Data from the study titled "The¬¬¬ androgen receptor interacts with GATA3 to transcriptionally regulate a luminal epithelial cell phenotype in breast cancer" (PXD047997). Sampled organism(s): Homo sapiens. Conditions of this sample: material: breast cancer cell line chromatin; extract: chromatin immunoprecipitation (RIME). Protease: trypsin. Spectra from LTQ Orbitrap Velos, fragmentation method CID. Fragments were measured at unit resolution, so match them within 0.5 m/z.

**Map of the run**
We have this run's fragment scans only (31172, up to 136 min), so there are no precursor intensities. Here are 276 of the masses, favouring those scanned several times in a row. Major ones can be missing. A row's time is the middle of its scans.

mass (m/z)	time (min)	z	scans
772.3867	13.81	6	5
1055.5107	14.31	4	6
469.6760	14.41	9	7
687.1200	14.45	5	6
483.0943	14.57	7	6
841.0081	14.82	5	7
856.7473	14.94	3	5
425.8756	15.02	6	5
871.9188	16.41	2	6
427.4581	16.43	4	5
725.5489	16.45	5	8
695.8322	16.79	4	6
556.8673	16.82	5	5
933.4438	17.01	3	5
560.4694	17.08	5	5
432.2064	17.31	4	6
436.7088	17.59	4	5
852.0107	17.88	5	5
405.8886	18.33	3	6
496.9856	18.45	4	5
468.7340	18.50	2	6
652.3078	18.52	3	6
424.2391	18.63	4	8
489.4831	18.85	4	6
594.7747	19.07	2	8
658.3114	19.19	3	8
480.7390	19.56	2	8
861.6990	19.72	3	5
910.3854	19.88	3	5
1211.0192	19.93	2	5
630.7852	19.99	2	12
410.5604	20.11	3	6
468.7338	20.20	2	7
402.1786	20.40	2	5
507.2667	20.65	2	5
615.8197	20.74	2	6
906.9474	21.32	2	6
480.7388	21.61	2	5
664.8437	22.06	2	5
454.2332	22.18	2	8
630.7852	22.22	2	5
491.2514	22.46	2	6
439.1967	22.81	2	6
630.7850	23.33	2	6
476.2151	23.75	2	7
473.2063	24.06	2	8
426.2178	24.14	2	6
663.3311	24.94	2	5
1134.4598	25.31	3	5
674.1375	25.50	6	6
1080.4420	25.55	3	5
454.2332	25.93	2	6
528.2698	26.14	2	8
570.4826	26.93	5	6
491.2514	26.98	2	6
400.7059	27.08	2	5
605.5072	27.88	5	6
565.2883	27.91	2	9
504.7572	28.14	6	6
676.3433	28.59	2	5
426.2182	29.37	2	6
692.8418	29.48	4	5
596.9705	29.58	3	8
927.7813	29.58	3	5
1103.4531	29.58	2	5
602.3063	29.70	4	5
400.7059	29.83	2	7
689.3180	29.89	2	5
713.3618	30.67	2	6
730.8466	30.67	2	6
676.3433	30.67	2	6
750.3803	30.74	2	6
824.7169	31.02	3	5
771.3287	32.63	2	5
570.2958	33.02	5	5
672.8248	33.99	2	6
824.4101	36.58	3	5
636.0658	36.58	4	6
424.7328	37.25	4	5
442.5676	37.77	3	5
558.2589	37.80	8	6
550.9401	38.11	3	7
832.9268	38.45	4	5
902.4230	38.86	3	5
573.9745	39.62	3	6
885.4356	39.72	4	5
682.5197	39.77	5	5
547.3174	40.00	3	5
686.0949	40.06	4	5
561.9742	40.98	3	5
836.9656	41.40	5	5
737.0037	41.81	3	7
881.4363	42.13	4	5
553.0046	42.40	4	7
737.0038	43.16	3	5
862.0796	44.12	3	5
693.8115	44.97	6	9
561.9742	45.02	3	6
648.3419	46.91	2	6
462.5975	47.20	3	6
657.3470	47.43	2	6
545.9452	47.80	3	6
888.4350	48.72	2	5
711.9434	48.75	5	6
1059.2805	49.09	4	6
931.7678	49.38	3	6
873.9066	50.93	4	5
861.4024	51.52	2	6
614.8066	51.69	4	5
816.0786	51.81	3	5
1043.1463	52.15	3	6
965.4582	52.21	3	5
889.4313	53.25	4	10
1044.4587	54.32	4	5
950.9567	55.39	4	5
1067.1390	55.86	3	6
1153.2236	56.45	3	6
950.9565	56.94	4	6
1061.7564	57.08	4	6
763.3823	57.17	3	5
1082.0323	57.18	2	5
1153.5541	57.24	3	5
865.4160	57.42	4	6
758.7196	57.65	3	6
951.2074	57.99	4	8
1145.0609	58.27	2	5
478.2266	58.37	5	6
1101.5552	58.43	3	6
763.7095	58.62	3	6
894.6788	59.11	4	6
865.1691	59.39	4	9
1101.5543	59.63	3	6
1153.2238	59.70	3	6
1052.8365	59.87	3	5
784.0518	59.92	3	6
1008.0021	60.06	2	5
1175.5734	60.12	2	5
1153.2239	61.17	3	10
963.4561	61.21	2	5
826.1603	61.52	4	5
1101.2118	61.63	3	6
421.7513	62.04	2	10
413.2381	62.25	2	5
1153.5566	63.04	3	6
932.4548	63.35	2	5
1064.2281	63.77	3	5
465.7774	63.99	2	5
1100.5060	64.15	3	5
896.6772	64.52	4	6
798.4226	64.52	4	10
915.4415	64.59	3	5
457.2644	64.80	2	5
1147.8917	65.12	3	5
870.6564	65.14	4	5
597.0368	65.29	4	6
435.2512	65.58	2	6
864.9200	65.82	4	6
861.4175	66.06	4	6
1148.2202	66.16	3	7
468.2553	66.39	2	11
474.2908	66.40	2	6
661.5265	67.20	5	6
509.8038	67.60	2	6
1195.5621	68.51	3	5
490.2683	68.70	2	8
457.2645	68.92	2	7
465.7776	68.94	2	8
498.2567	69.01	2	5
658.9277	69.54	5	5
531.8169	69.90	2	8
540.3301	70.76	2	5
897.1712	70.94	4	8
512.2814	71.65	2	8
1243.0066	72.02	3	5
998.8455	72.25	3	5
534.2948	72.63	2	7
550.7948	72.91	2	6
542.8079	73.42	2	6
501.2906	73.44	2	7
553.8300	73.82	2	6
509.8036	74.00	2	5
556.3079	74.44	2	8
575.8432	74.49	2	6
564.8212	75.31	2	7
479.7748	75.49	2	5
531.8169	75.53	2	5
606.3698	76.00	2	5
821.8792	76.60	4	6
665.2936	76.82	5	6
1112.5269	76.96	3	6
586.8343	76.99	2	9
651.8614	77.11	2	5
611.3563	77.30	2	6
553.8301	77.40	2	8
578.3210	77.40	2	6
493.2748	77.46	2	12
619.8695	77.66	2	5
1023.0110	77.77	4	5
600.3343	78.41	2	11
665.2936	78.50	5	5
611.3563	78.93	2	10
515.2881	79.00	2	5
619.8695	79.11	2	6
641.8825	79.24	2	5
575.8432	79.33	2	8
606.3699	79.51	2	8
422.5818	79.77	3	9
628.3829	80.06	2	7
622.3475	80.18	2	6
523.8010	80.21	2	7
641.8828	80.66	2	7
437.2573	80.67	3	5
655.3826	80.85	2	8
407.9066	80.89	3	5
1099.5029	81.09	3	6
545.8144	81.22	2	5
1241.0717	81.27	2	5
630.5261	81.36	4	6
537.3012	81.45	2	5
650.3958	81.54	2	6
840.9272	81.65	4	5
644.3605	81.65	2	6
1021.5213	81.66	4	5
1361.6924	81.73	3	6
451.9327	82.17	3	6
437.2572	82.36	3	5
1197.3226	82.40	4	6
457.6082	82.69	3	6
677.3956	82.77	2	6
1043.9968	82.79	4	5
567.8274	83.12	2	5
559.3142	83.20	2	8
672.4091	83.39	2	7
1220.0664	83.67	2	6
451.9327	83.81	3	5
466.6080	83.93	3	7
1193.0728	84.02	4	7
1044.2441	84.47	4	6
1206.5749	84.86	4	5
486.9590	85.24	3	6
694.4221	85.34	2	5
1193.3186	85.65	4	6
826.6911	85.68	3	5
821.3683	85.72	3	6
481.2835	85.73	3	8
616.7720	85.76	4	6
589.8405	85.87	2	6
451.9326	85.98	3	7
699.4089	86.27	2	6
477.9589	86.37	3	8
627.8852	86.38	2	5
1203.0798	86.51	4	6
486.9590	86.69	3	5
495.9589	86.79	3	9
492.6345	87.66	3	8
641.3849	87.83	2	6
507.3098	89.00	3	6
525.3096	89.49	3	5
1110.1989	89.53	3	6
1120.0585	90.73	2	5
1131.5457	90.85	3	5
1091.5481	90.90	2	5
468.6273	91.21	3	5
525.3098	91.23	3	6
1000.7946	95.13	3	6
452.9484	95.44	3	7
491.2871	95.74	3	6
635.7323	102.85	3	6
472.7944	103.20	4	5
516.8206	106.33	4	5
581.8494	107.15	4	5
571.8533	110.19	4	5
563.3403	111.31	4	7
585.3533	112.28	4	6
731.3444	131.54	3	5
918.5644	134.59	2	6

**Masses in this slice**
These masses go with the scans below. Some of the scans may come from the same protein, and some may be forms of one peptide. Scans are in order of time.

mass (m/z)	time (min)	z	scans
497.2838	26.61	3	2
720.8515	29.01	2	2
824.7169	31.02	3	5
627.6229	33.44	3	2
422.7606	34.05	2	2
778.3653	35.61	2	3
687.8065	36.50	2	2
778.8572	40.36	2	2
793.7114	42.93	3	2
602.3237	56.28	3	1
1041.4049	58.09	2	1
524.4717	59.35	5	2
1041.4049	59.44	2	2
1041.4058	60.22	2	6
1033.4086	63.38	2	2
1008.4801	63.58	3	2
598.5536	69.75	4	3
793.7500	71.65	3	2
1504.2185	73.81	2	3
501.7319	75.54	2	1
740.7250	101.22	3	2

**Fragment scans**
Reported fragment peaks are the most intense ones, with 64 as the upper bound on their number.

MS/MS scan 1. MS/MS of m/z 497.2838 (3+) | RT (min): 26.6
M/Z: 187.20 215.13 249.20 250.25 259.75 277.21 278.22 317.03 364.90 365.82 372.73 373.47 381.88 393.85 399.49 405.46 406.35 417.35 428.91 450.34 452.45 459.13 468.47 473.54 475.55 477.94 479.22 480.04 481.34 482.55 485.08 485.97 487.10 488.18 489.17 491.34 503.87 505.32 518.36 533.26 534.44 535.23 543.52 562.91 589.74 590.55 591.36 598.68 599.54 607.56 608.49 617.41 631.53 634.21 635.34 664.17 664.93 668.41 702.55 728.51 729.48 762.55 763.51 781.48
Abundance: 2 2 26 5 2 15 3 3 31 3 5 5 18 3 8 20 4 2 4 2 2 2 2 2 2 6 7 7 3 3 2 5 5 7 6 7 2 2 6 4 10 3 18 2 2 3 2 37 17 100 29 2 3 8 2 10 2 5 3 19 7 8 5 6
Peptide call: YIQQTKPLTLER - 0.99
From: Cleavage and polyadenylation specificity factor subunit 5 (NUDT21, O43809)
Annotation: 417.35 = y3, 518.36 = y4, 631.53 = y5, 728.51 = y6, 364.90 = y6^2, 428.91 = y7^2, 543.52 = y9^2, 607.56 = y10^2, 664.17 = y11^2, 277.21 = b2, 533.26 = b4, 762.55 = b6, 381.88 = b6^2, 534.44 = y9-H2O^2, 598.68 = y10-H2O^2, 249.20 = a2, 405.46 = y10^3 or b3, 729.48 = y6 M+1, 763.51 = b6 M+1

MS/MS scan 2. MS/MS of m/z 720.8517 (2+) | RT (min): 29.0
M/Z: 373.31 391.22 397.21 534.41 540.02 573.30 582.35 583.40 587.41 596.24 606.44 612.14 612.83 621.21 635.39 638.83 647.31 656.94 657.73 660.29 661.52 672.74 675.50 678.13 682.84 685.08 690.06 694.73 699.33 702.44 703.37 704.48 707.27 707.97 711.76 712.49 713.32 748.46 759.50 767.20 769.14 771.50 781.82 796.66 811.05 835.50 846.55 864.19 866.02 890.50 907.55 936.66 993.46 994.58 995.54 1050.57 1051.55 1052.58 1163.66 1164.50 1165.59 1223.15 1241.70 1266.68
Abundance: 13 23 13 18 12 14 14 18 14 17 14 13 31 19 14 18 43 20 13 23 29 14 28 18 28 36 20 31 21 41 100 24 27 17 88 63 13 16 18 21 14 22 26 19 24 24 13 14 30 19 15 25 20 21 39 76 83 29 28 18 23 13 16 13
Peptide call: NYLGGTSTISDNAK - 0.99
From: Androgen receptor (AR, P10275)
Annotation: 534.41 = y5, 647.31 = y6, 748.46 = y7, 835.50 = y8, 936.66 = y9, 993.46 = y10, 1050.57 = y11, 1163.66 = y12, 582.35 = y12^2, 391.22 = b3, 606.44 = b6, 907.55 = b9, 994.58 = b10, 373.31 = b3-H2O, 890.50 = b9-NH3, 1266.68 = a13, 711.76 = parent-H2O^2, 1164.50 = y12 M+1

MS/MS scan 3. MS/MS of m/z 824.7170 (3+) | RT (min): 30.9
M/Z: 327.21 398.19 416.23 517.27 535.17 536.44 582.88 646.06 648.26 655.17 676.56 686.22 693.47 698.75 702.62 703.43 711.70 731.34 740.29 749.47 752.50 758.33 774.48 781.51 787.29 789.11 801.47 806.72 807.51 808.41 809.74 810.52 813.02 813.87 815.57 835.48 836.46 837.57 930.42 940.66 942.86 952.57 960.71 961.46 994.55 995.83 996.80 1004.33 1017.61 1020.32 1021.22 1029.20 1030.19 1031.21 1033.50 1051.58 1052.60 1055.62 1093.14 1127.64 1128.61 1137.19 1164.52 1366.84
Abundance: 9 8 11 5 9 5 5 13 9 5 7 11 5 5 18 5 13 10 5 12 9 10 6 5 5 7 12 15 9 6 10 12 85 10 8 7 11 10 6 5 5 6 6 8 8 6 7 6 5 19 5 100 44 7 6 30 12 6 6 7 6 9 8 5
Peptide call: EASGAPTSSKDNYLGGTSTISDN[Deamidated]AK - 0.90
From: Androgen receptor (AR, P10275)
Annotation: 535.17 = y5, 648.26 = y6, 749.47 = y7, 836.46 = y8, 994.55 = y10, 1051.58 = y11, 1164.52 = y12, 582.88 = y12^2, 1029.20 = y20^2, 1093.14 = y22^2, 758.33 = y23^3, 416.23 = b5, 711.70 = b14^2, 1033.50 = y11-H2O, 1020.32 = y20-H2O^2, 327.21 = b4-H2O, 398.19 = b5-H2O, 646.06 = b13-H2O^2, 702.62 = b14-H2O^2, 1052.60 = y11 M+1

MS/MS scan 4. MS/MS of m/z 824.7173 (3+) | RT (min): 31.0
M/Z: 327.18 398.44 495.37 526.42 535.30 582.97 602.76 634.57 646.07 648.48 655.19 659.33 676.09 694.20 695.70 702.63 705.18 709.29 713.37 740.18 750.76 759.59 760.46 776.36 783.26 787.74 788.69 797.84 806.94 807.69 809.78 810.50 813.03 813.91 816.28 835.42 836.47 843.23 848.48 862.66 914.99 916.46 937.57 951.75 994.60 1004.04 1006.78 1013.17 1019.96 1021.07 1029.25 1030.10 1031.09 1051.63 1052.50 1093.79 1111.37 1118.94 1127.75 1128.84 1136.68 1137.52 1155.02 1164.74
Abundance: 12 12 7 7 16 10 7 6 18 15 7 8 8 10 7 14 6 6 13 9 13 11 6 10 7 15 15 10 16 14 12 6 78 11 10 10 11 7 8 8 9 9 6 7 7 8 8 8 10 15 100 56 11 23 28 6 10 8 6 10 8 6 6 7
Same precursor as scan 3 and at about the same time. Recurring here: that scan's y5, y6, y8, y10, y11, y12, y12^2 and y20^2.
Peptide call: EASGAPTSSKDNYLGGTSTISDN[Deamidated]AK - 0.95
From: Androgen receptor (AR, P10275)
Annotation: 535.30 = y5, 648.48 = y6, 836.47 = y8, 937.57 = y9, 994.60 = y10, 1051.63 = y11, 526.42 = y11^2, 1164.74 = y12, 582.97 = y12^2, 843.23 = y16^2, 1029.25 = y20^2, 1136.68 = y23^2, 916.46 = b10, 740.18 = b15^2, 862.66 = b18^2, 1013.17 = b21^2, 327.18 = b4-H2O, 495.37 = b6-H2O, 646.07 = b13-H2O^2, 702.63 = b14-H2O^2, 759.59 = b16-H2O^2, 1004.04 = b21-H2O^2

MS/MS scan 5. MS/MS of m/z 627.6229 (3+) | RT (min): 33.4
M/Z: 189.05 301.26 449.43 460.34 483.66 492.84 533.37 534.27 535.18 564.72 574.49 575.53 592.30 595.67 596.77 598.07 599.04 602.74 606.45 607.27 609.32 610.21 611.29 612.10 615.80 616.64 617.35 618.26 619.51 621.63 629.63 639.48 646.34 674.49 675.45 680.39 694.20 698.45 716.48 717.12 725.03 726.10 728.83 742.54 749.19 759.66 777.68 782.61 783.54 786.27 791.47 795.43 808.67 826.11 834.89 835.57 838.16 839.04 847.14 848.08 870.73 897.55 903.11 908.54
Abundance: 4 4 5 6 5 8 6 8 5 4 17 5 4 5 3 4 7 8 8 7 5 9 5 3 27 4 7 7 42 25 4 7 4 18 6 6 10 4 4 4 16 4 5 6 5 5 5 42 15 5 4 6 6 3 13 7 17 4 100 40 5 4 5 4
Peptide call: STEDTAEYSPFKGGYTK - 0.90
From: Androgen receptor (AR, P10275)
Annotation: 574.49 = y10^2, 674.49 = y12^2, 725.03 = y13^2, 782.61 = y14^2, 847.14 = y15^2, 189.05 = b2, 534.27 = b5, 838.16 = y15-H2O^2, 492.84 = y9^2 or b9^2, 621.63 = parent-H2O^3

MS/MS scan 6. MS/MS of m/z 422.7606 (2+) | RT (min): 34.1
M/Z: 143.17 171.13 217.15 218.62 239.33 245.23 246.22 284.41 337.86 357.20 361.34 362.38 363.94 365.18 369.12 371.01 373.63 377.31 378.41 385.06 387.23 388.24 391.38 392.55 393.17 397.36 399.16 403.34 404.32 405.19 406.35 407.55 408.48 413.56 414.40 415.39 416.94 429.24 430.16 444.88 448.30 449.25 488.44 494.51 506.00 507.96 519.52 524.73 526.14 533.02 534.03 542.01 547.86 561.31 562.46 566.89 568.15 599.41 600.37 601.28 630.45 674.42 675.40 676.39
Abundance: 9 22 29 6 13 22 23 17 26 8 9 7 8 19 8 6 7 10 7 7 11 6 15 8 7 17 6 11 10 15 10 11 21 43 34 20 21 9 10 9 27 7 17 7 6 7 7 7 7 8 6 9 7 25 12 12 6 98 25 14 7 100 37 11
Peptide call: VALLSDVK - 0.99
From: Nucleoporin NUP42 (NUP42, O15504)
Annotation: 246.22 = y2, 361.34 = y3, 448.30 = y4, 561.31 = y5, 674.42 = y6, 337.86 = y6^2, 171.13 = b2, 397.36 = b4, 599.41 = b6, 143.17 = a2, 413.56 = parent-H2O^2, 449.25 = y4 M+1, 562.46 = y5 M+1, 600.37 = b6 M+1, 675.40 = y6 M+1

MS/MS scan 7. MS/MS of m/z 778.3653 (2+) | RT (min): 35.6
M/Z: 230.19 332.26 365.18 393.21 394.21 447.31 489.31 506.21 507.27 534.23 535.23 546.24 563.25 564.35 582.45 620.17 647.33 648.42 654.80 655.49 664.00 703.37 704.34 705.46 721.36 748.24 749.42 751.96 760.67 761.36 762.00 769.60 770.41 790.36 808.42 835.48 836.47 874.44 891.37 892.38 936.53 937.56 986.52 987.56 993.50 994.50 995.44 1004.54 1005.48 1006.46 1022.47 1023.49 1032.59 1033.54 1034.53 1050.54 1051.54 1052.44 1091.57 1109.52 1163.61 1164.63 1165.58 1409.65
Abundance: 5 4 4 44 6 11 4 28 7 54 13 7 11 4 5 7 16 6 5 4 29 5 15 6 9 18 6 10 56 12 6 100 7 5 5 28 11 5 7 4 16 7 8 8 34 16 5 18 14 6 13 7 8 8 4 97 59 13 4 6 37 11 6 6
Relative to scan 2, the neutral mass is about 115.03 Da heavier. Recurring here: scan 2's y5, y6, y8, y9, y10, y11, y12 and y12^2. Shifted by that mass: scan 2's b3 to 506.21 (b4 here), b6 to 721.36 (b7 here), b9 to 1022.47 (b10 here), b10 to 1109.52 (b11 here).
Peptide call: DNYLGGTSTISDNAK - 0.99
From: Androgen receptor (AR, P10275)
Annotation: 332.26 = y3, 447.31 = y4, 534.23 = y5, 647.33 = y6, 835.48 = y8, 936.53 = y9, 993.50 = y10, 1050.54 = y11, 1163.61 = y12, 582.45 = y12^2, 664.00 = y13^2, 230.19 = b2, 393.21 = b3, 506.21 = b4, 563.25 = b5, 620.17 = b6, 721.36 = b7, 808.42 = b8, 1022.47 = b10, 1109.52 = b11, 1409.65 = b14, 1032.59 = y11-H2O, 654.80 = y13-H2O^2, 489.31 = b4-NH3, 546.24 = b5-NH3, 703.37 = b7-H2O, 704.34 = b7-NH3, 790.36 = b8-H2O, 891.37 = b9-H2O, 1004.54 = b10-H2O, 1091.57 = b11-H2O, 365.18 = a3, 769.60 = parent-H2O^2, 394.21 = b3 M+1, 507.27 = b4 M+1, 564.35 = b5 M+1, 648.42 = y6 M+1, 705.46 = b7-NH3 M+1, 836.47 = y8 M+1, 937.56 = y9 M+1, 994.50 = y10 M+1, 1023.49 = b10 M+1, 1051.54 = y11 M+1, 1164.63 = y12 M+1

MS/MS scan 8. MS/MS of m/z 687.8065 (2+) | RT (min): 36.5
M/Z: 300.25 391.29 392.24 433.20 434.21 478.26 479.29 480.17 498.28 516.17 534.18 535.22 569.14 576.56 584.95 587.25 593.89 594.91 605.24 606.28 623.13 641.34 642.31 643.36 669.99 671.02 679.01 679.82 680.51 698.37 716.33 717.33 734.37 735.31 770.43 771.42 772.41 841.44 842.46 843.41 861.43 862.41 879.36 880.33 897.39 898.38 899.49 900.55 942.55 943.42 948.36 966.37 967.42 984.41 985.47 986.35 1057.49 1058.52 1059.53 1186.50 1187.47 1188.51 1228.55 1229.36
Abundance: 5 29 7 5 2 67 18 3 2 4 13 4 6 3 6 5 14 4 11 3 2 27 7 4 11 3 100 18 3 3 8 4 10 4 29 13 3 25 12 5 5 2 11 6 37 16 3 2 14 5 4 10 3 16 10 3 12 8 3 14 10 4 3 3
Peptide call: STEDTAEYSPFK - 0.99
From: Androgen receptor (AR, P10275)
Annotation: 391.29 = y3, 478.26 = y4, 641.34 = y5, 770.43 = y6, 841.44 = y7, 942.55 = y8, 1057.49 = y9, 1186.50 = y10, 593.89 = y10^2, 433.20 = b4, 534.18 = b5, 605.24 = b6, 734.37 = b7, 897.39 = b8, 984.41 = b9, 1228.55 = b11, 300.25 = b3-H2O, 516.17 = b5-H2O, 587.25 = b6-H2O, 716.33 = b7-H2O, 879.36 = b8-H2O, 966.37 = b9-H2O, 679.01 = parent-H2O^2, 392.24 = y3 M+1, 479.29 = y4 M+1, 535.22 = b5 M+1, 606.28 = b6 M+1, 642.31 = y5 M+1, 717.33 = b7-H2O M+1, 735.31 = b7 M+1, 771.42 = y6 M+1, 842.46 = y7 M+1, 880.33 = b8-H2O M+1, 898.38 = b8 M+1, 943.42 = y8 M+1, 967.42 = b9-H2O M+1, 985.47 = b9 M+1, 1058.52 = y9 M+1, 1187.47 = y10 M+1, 1229.36 = b11 M+1

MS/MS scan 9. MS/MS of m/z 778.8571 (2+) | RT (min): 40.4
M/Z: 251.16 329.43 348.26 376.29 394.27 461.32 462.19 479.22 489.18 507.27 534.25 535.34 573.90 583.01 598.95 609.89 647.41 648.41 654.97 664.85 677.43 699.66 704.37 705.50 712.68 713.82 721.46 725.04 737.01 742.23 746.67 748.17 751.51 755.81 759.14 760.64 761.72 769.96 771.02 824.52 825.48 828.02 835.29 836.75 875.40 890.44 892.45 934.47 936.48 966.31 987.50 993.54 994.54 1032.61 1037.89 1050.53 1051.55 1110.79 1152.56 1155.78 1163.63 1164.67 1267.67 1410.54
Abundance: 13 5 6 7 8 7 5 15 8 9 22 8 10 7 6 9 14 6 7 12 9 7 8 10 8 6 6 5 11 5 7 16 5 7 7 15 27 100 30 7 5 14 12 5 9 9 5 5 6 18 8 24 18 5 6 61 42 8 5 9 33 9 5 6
Against scan 7, the neutral mass is about 0.98 Da heavier. The peaks in common include scan 7's y5, y6, y9, y10, y11 and y12.
Peptide call: DN[Deamidated]YLGGTSTISDNAK - 0.95
From: Androgen receptor (AR, P10275)
Annotation: 534.25 = y5, 647.41 = y6, 936.48 = y9, 993.54 = y10, 1050.53 = y11, 1163.63 = y12, 721.46 = y14^2, 394.27 = b3, 507.27 = b4, 1410.54 = b14, 1032.61 = y11-H2O, 376.29 = b3-H2O, 489.18 = b4-H2O, 704.37 = b7-H2O, 892.45 = b9-H2O, 479.22 = a4, 769.96 = parent-H2O^2, 535.34 = y5 M+1, 648.41 = y6 M+1, 994.54 = y10 M+1, 1051.55 = y11 M+1, 1164.67 = y12 M+1

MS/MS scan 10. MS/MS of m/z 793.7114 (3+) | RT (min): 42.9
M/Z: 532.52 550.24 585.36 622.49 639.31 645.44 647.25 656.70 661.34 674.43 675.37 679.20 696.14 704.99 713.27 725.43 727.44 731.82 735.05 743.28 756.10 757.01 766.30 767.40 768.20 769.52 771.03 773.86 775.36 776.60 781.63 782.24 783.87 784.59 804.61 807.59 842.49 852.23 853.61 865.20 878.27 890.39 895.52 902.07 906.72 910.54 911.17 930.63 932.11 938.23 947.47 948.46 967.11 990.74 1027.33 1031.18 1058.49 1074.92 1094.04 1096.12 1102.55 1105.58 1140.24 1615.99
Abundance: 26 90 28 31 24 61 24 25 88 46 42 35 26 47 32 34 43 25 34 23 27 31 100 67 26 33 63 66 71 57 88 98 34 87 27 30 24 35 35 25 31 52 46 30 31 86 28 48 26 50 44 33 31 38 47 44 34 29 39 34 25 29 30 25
Peptide call: STMQLLQQQQQEAVSEGSSSGR - 0.90
From: Androgen receptor (AR, P10275)
Annotation: 550.24 = y6, 679.20 = y7, 766.30 = y8, 865.20 = y9, 661.34 = y13^2, 725.43 = y14^2, 853.61 = y16^2, 1096.12 = y20^2, 674.43 = b6, 930.63 = b8, 1058.49 = b9, 807.59 = b14^2, 1031.18 = b19^2, 1074.92 = b20^2

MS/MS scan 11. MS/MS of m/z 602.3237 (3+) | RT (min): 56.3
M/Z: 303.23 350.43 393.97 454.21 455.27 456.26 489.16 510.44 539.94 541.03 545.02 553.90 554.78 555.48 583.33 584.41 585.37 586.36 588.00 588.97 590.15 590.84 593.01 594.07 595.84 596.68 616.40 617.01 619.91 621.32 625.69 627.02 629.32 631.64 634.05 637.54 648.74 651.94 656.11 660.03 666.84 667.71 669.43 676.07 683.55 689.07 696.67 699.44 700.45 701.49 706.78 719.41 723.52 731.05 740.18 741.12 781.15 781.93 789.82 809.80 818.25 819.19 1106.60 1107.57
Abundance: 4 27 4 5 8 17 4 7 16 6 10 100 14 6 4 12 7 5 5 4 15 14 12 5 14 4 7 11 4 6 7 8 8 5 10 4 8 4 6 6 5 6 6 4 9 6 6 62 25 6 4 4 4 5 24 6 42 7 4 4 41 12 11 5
Peptide call: GLGVEALEHLSPGEQLR - 0.99
From: Androgen receptor (AR, P10275)
Annotation: 699.44 = y6, 350.43 = y6^2, 740.18 = y13^2, 818.25 = y15^2, 456.26 = b5, 1106.60 = b11, 553.90 = b11^2, 584.41 = y5-H2O, 545.02 = b11-H2O^2 or y4, 700.45 = y6 M+1, 1107.57 = b11 M+1

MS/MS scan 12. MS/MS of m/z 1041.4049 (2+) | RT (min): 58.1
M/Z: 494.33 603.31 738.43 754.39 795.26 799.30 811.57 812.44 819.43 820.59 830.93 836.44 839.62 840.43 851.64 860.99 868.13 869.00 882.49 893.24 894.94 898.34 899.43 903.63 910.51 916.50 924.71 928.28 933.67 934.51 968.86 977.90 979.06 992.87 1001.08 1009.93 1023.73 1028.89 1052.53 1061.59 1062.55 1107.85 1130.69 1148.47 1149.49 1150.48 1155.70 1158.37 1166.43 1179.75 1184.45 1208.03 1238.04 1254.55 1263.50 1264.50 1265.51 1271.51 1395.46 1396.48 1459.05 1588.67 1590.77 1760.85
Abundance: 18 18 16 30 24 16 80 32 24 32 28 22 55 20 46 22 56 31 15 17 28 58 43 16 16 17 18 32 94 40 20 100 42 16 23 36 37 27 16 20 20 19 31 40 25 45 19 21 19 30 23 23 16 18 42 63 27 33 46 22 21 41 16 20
Peptide call: SEMGPWMDSYSGPYGDM[Oxidation]R - 0.99
From: Androgen receptor (AR, P10275)
Annotation: 494.33 = y4, 754.39 = y6, 811.57 = y7, 898.34 = y8, 1061.59 = y9, 1148.47 = y10, 1263.50 = y11, 839.62 = y14^2, 868.13 = y15^2, 933.67 = y16^2, 819.43 = b7, 1184.45 = b10, 1271.51 = b11, 1588.67 = b14, 1760.85 = b16, 916.50 = b8-H2O, 1166.43 = b10-H2O, 812.44 = y7 M+1, 899.43 = y8 M+1, 1149.49 = y10 M+1

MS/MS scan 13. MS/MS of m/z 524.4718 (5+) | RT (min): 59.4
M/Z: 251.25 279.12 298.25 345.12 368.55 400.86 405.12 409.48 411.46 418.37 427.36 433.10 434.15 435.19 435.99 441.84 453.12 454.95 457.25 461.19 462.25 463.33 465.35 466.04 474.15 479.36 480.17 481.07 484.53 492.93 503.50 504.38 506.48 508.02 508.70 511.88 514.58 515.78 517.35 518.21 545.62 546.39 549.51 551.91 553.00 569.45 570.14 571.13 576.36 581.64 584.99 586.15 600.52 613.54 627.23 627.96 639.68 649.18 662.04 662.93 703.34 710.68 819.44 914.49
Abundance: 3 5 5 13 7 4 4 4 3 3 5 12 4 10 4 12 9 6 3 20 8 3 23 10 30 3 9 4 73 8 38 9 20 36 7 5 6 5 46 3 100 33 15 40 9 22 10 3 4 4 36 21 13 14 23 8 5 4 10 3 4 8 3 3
Peptide call: DYYNFPLALAGPPPPPPPPHPHAR - 0.99
From: Androgen receptor (AR, P10275)
Annotation: 480.17 = y4, 503.50 = y9^2, 551.91 = y10^2, 600.52 = y11^2, 433.10 = y12^3, 465.35 = y13^3, 484.53 = y14^3, 508.02 = y15^3, 545.62 = y16^3, 569.45 = y17^3, 279.12 = b2, 703.34 = b5, 492.93 = b8^2, 549.51 = b9^2, 584.99 = b10^2, 613.54 = b11^2, 662.04 = b12^2, 710.68 = b13^2, 481.07 = y4 M+1

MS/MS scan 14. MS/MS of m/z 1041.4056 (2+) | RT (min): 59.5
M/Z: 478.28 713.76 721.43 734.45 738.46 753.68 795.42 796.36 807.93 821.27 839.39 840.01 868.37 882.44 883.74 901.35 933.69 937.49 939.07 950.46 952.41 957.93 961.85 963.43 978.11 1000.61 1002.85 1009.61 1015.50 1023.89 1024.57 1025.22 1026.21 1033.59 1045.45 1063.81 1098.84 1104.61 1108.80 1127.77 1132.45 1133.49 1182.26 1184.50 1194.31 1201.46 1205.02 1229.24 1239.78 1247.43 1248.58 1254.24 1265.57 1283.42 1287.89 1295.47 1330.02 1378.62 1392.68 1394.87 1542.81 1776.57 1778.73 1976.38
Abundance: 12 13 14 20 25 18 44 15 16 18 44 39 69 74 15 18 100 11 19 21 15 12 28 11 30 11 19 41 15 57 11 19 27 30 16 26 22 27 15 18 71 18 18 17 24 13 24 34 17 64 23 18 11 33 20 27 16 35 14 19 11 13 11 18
Peptide call: SEMGPWM[Oxidation]DSYSGPYGDMR - 0.60 / SEM[Oxidation]GPWMDSYSGPYGDMR - 0.20 / SEMGPW[Oxidation]MDSYSGPYGDMR - 0.15
The site of the modification is ambiguous.
From: Androgen receptor (AR, P10275)
Annotation (first sequence): 478.28 = y4, 738.46 = y6, 795.42 = y7, 882.44 = y8, 1045.45 = y9, 1132.45 = y10, 1247.43 = y11, 839.39 = y14^2, 933.69 = y16^2, 950.46 = b8, 1776.57 = b16, 721.43 = y6-NH3, 796.36 = y7 M+1, 1133.49 = y10 M+1, 1248.58 = y11 M+1

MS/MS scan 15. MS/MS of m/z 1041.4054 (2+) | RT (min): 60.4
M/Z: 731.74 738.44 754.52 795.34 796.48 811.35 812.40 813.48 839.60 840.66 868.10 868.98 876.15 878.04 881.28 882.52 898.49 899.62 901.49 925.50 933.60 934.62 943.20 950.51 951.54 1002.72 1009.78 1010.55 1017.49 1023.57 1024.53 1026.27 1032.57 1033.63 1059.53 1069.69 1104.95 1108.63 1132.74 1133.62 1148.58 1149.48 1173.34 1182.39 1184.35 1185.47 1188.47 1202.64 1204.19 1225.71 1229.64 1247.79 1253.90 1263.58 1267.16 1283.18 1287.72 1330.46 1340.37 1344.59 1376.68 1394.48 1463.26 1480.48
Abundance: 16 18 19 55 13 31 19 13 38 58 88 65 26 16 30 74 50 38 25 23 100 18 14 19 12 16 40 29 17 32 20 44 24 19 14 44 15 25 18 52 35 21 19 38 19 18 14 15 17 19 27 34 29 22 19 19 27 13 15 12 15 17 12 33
The same precursor as scan 12, but 2 min later. A modification may sit on another residue here, which would move the fragments between the two sites. The peaks in common include that scan's y14^2, y15^2 and y16^2.
Peptide call: SEMGPWM[Oxidation]DSYSGPYGDMR - 0.90 / SEMGPWMDSYSGPYGDM[Oxidation]R - 0.05
The site of the modification is ambiguous.
From: Androgen receptor (AR, P10275)
Annotation (first sequence): 738.44 = y6, 795.34 = y7, 882.52 = y8, 1132.74 = y10, 1247.79 = y11, 839.60 = y14^2, 868.10 = y15^2, 933.60 = y16^2, 950.51 = b8, 1287.72 = b11, 1344.59 = b12, 1229.64 = y11-H2O, 1376.68 = y12-H2O, 1032.57 = parent-H2O^2, 796.48 = y7 M+1, 951.54 = b8 M+1

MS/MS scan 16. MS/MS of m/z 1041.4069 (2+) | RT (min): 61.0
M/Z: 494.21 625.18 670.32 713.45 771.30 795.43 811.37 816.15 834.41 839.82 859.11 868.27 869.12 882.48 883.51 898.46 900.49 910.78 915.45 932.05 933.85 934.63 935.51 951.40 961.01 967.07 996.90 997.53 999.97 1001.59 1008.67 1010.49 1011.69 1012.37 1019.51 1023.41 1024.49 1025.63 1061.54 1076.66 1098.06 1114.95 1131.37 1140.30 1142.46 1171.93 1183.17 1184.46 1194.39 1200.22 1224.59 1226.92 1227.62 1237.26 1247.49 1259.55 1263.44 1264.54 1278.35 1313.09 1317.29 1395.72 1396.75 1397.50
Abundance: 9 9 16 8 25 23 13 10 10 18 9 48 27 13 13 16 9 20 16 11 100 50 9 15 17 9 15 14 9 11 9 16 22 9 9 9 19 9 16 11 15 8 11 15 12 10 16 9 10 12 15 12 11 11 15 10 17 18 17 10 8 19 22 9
The same precursor as scan 12, but 3 min later. Recurring here: scan 12's b10, y4, y7, y8, y9, y11, y15^2 and y16^2.
Peptide call: SEMGPWMDSYSGPYGDM[Oxidation]R - 0.95
From: Androgen receptor (AR, P10275)
Annotation: 494.21 = y4, 811.37 = y7, 898.46 = y8, 1061.54 = y9, 1263.44 = y11, 868.27 = y15^2, 933.85 = y16^2, 1184.46 = b10, 670.32 = b6-H2O

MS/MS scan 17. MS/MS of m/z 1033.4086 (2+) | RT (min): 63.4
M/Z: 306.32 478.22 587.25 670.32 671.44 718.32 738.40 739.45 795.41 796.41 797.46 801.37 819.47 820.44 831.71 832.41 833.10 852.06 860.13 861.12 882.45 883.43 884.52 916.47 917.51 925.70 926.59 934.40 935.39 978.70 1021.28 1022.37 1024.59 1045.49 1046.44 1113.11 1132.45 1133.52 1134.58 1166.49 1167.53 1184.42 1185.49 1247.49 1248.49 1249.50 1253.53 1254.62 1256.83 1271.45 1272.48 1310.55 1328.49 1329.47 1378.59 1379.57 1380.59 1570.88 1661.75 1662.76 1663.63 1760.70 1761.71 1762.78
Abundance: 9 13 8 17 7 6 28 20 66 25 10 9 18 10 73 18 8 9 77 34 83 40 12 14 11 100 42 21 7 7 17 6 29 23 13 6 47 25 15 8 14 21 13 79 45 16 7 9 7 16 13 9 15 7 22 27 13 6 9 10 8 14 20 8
Relative to scan 12, the neutral mass is about 15.99 Da lighter. The peaks in common include that scan's b7, b10, b11 and b16. Moved by the same mass: scan 12's y4 to 478.22, y6 to 738.40, y7 to 795.41, y8 to 882.45, y9 to 1045.49.
Peptide call: SEMGPWMDSYSGPYGDMR - 0.99
From: Androgen receptor (AR, P10275)
Annotation: 306.32 = y2, 478.22 = y4, 738.40 = y6, 795.41 = y7, 882.45 = y8, 1045.49 = y9, 1132.45 = y10, 1247.49 = y11, 1378.59 = y12, 1661.75 = y14, 831.71 = y14^2, 860.13 = y15^2, 925.70 = y16^2, 819.47 = b7, 934.40 = b8, 1021.28 = b9, 1184.42 = b10, 1271.45 = b11, 1328.49 = b12, 1760.70 = b16, 670.32 = b6-H2O, 801.37 = b7-H2O, 1166.49 = b10-H2O, 1253.53 = b11-H2O, 1310.55 = b12-H2O, 916.47 = b8-H2O or y16-H2O^2, 1024.59 = parent-H2O^2, 671.44 = b6-H2O M+1, 796.41 = y7 M+1, 820.44 = b7 M+1, 883.43 = y8 M+1, 935.39 = b8 M+1, 1022.37 = b9 M+1, 1046.44 = y9 M+1, 1133.52 = y10 M+1, 1185.49 = b10 M+1, 1248.49 = y11 M+1, 1272.48 = b11 M+1, 1329.47 = b12 M+1, 1662.76 = y14 M+1

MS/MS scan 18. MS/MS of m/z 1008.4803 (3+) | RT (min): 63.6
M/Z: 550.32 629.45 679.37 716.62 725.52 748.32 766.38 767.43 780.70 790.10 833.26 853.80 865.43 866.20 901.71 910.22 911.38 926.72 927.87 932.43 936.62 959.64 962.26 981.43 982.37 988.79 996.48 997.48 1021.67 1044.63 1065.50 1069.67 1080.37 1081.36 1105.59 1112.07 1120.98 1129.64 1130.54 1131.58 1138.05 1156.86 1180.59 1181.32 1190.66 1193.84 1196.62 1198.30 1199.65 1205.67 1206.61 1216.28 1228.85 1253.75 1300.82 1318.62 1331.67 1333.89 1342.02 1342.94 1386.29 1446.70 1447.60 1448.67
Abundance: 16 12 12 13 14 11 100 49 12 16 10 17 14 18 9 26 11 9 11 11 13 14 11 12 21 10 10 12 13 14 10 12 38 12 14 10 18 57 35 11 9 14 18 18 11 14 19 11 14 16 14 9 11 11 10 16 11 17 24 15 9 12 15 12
Against scan 10, the neutral mass is about 644.31 Da heavier. The peaks in common include scan 10's y6, y7, y8, y9, y14^2 and y16^2. Moved by the same mass, divided by the ion's charge: scan 10's b6 to 1318.62 (b12 here), b14^2 to 1129.64 (b20^2 here).
Peptide call: DILSEASTM[Oxidation]QLLQQQQQEAVSEGSSSGR - 0.99
From: Androgen receptor (AR, P10275)
Annotation: 550.32 = y6, 679.37 = y7, 766.38 = y8, 865.43 = y9, 936.62 = y10, 1065.50 = y11, 725.52 = y14^2, 853.80 = y16^2, 910.22 = y17^2, 1198.30 = y22^2, 1342.02 = y25^2, 629.45 = b6, 1205.67 = b11, 1318.62 = b12, 1446.70 = b13, 1044.63 = b18^2, 1080.37 = b19^2, 1129.64 = b20^2, 748.32 = y8-H2O, 1300.82 = b24-H2O^2 or b12-H2O, 767.43 = y8 M+1, 1206.61 = b11 M+1

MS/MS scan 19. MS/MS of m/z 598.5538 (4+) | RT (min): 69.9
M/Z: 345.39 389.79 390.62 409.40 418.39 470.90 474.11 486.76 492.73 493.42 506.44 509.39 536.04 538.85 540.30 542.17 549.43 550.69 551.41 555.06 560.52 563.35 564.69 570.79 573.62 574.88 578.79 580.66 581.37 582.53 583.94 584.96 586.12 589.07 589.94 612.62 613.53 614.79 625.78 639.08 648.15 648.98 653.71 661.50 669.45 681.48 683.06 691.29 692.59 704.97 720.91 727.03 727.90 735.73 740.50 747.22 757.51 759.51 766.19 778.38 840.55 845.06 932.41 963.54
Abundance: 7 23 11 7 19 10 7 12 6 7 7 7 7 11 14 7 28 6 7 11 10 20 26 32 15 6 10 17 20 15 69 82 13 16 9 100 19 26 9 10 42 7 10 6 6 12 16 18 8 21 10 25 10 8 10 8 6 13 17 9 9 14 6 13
Peptide call: DYYNFPLALAGPPPPPPPPHPH - 0.99
From: Androgen receptor (AR, P10275)
Annotation: 681.48 = y6, 778.38 = y7, 583.94 = y11^2, 612.62 = y12^2, 648.15 = y13^2, 845.06 = y17^2, 584.96 = b10^2, 389.79 = y11^3 or y7^2

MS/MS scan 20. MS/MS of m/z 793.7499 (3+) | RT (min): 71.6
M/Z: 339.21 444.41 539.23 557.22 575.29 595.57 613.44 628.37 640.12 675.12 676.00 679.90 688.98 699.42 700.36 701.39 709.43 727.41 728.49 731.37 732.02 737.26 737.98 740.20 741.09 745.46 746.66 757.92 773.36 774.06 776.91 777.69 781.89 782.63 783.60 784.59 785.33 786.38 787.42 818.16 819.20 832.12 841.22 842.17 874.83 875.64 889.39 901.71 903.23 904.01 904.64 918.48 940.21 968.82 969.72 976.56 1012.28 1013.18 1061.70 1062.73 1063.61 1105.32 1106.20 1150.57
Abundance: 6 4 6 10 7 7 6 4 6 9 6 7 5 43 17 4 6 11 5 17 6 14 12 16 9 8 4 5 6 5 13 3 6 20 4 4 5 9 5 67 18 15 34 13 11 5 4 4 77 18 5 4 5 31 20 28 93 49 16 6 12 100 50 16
Compared with scan 11, this peptide measures about 574.28 Da heavier. Recurring here: that scan's y6, y13^2 and y15^2. Moved by the same mass, divided by the ion's charge: that scan's b11^2 to 841.22 (b17^2 here).
Peptide call: AVSVSMGLGVEALEHLSPGEQLR - 0.99
From: Androgen receptor (AR, P10275)
Annotation: 699.42 = y6, 786.38 = y7, 740.20 = y13^2, 818.16 = y15^2, 874.83 = y16^2, 903.23 = y17^2, 968.82 = y18^2, 1012.28 = y19^2, 1061.70 = y20^2, 1105.32 = y21^2, 737.26 = y21^3, 444.41 = b5, 575.29 = b6, 745.46 = b8, 841.22 = b17^2, 889.39 = b18^2, 339.21 = b4-H2O, 557.22 = b6-H2O, 727.41 = b8-H2O, 832.12 = b17-H2O^2, 675.12 = y19^3 or y12^2, 700.36 = y6 M+1, 728.49 = b8-H2O M+1, 746.66 = b8 M+1, 787.42 = y7 M+1

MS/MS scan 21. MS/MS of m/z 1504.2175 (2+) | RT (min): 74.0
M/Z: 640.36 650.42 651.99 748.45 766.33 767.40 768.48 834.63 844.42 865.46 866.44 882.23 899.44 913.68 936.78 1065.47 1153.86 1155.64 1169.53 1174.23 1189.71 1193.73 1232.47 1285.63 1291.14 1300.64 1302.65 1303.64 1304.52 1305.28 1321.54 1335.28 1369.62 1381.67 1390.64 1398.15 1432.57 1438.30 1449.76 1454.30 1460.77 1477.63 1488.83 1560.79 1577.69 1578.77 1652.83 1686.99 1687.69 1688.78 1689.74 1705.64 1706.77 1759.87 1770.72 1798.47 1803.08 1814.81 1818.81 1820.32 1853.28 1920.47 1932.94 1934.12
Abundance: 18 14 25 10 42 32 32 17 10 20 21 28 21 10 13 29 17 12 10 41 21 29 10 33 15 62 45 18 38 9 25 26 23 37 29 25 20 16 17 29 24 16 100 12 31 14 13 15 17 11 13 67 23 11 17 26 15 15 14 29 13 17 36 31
Compared with scan 18, the neutral mass is about 16.00 Da lighter. Shared peaks include that scan's y8, y9 and y11. Moved by the same mass: scan 18's b11 to 1189.71, b12 to 1302.65.
Peptide call: DILSEASTMQLLQQQQQEAVSEGSSSGR - 0.90
From: Androgen receptor (AR, P10275)
Annotation: 766.33 = y8, 865.46 = y9, 1065.47 = y11, 1321.54 = y13, 1449.76 = y14, 1577.69 = y15, 1705.64 = y16, 1818.81 = y17, 1189.71 = b11, 1302.65 = b12, 1814.81 = b16, 1304.52 = y13-NH3, 1285.63 = b12-NH3, 1303.64 = b12 M+1, 1578.77 = y15 M+1, 1706.77 = y16 M+1

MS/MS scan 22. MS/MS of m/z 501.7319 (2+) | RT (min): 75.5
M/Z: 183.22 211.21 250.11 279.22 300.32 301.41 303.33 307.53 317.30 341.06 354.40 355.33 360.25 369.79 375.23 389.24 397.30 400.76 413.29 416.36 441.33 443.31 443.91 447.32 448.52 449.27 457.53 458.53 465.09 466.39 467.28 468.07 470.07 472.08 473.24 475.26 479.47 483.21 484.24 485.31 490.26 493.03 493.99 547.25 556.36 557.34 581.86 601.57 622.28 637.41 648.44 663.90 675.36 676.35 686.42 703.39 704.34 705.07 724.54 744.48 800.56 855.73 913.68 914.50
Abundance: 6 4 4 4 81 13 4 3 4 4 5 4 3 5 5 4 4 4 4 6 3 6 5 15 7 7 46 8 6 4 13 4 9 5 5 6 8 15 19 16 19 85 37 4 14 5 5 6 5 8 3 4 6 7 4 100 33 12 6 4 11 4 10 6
Peptide call: DYYNFPLA - 0.95
From: Androgen receptor (AR, P10275)
Annotation: 300.32 = y3, 447.32 = y4, 724.54 = y6, 279.22 = b2, 556.36 = b4, 703.39 = b5, 800.56 = b6, 913.68 = b7, 686.42 = b5-NH3, 675.36 = a5, 493.03 = parent-H2O^2, 557.34 = b4 M+1, 704.34 = b5 M+1, 914.50 = b7 M+1

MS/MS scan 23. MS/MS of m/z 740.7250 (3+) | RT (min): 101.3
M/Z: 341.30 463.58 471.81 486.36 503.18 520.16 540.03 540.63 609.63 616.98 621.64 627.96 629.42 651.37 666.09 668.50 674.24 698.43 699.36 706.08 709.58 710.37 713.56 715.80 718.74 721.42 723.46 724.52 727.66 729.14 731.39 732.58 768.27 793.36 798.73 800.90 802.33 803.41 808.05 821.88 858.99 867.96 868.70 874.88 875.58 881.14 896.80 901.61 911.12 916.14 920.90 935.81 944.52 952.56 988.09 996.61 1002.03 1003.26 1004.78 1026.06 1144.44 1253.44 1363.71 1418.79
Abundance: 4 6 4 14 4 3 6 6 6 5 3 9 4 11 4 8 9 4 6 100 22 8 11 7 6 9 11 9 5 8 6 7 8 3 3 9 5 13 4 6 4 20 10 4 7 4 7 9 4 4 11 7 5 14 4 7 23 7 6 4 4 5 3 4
Peptide call: LVAAPLFELYDNAPGYGPIIS - 0.90
From: Cleavage and polyadenylation specificity factor subunit 5 (NUDT21, O43809)
Annotation: 486.36 = y5, 706.08 = y7, 803.41 = y8, 616.98 = b11^2, 674.24 = b12^2, 709.58 = b13^2, 867.96 = b16^2

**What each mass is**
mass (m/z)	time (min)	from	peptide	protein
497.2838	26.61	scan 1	YIQQTKPLTLER	NUDT21
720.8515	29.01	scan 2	NYLGGTSTISDNAK	AR
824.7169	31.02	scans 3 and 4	EASGAPTSSKDNYLGGTSTISDN[Deamidated]AK	AR
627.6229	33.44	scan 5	STEDTAEYSPFKGGYTK	AR
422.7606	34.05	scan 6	VALLSDVK	NUP42
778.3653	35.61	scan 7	DNYLGGTSTISDNAK	AR
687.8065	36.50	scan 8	STEDTAEYSPFK	AR
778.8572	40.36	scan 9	DN[Deamidated]YLGGTSTISDNAK	AR
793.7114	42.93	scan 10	STMQLLQQQQQEAVSEGSSSGR	AR
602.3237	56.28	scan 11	GLGVEALEHLSPGEQLR	AR
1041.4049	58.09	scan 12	SEMGPWMDSYSGPYGDM[Oxidation]R	AR
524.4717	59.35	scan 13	DYYNFPLALAGPPPPPPPPHPHAR	AR
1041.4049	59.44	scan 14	SEMGPWM[Oxidation]DSYSGPYGDMR (site uncertain)	AR
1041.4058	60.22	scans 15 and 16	SEMGPWMDSYSGPYGDM[Oxidation]R	AR
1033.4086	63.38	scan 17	SEMGPWMDSYSGPYGDMR	AR
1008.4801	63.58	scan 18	DILSEASTM[Oxidation]QLLQQQQQEAVSEGSSSGR	AR
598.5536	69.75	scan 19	DYYNFPLALAGPPPPPPPPHPH	AR
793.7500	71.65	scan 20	AVSVSMGLGVEALEHLSPGEQLR	AR
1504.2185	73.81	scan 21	DILSEASTMQLLQQQQQEAVSEGSSSGR	AR
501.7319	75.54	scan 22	DYYNFPLA	AR
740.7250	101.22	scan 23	LVAAPLFELYDNAPGYGPIIS	NUDT21

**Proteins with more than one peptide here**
- Scans 1 and 23: 2 peptides of Cleavage and polyadenylation specificity factor subunit 5 (NUDT21, O43809). These scans cover residues 24-35 and 193-213 of its 227 residues.
- Scans 2, 3, 4, 5, 7, 8, 9, 10, 11, 12, 13, 14, 15, 16, 17, 18, 19, 20, 21 and 22: 13 peptides of Androgen receptor (AR, P10275). These scans cover residues 183-210, 213-237, 242-264, 302-318, 363-386 and 522-539 of its 920 residues.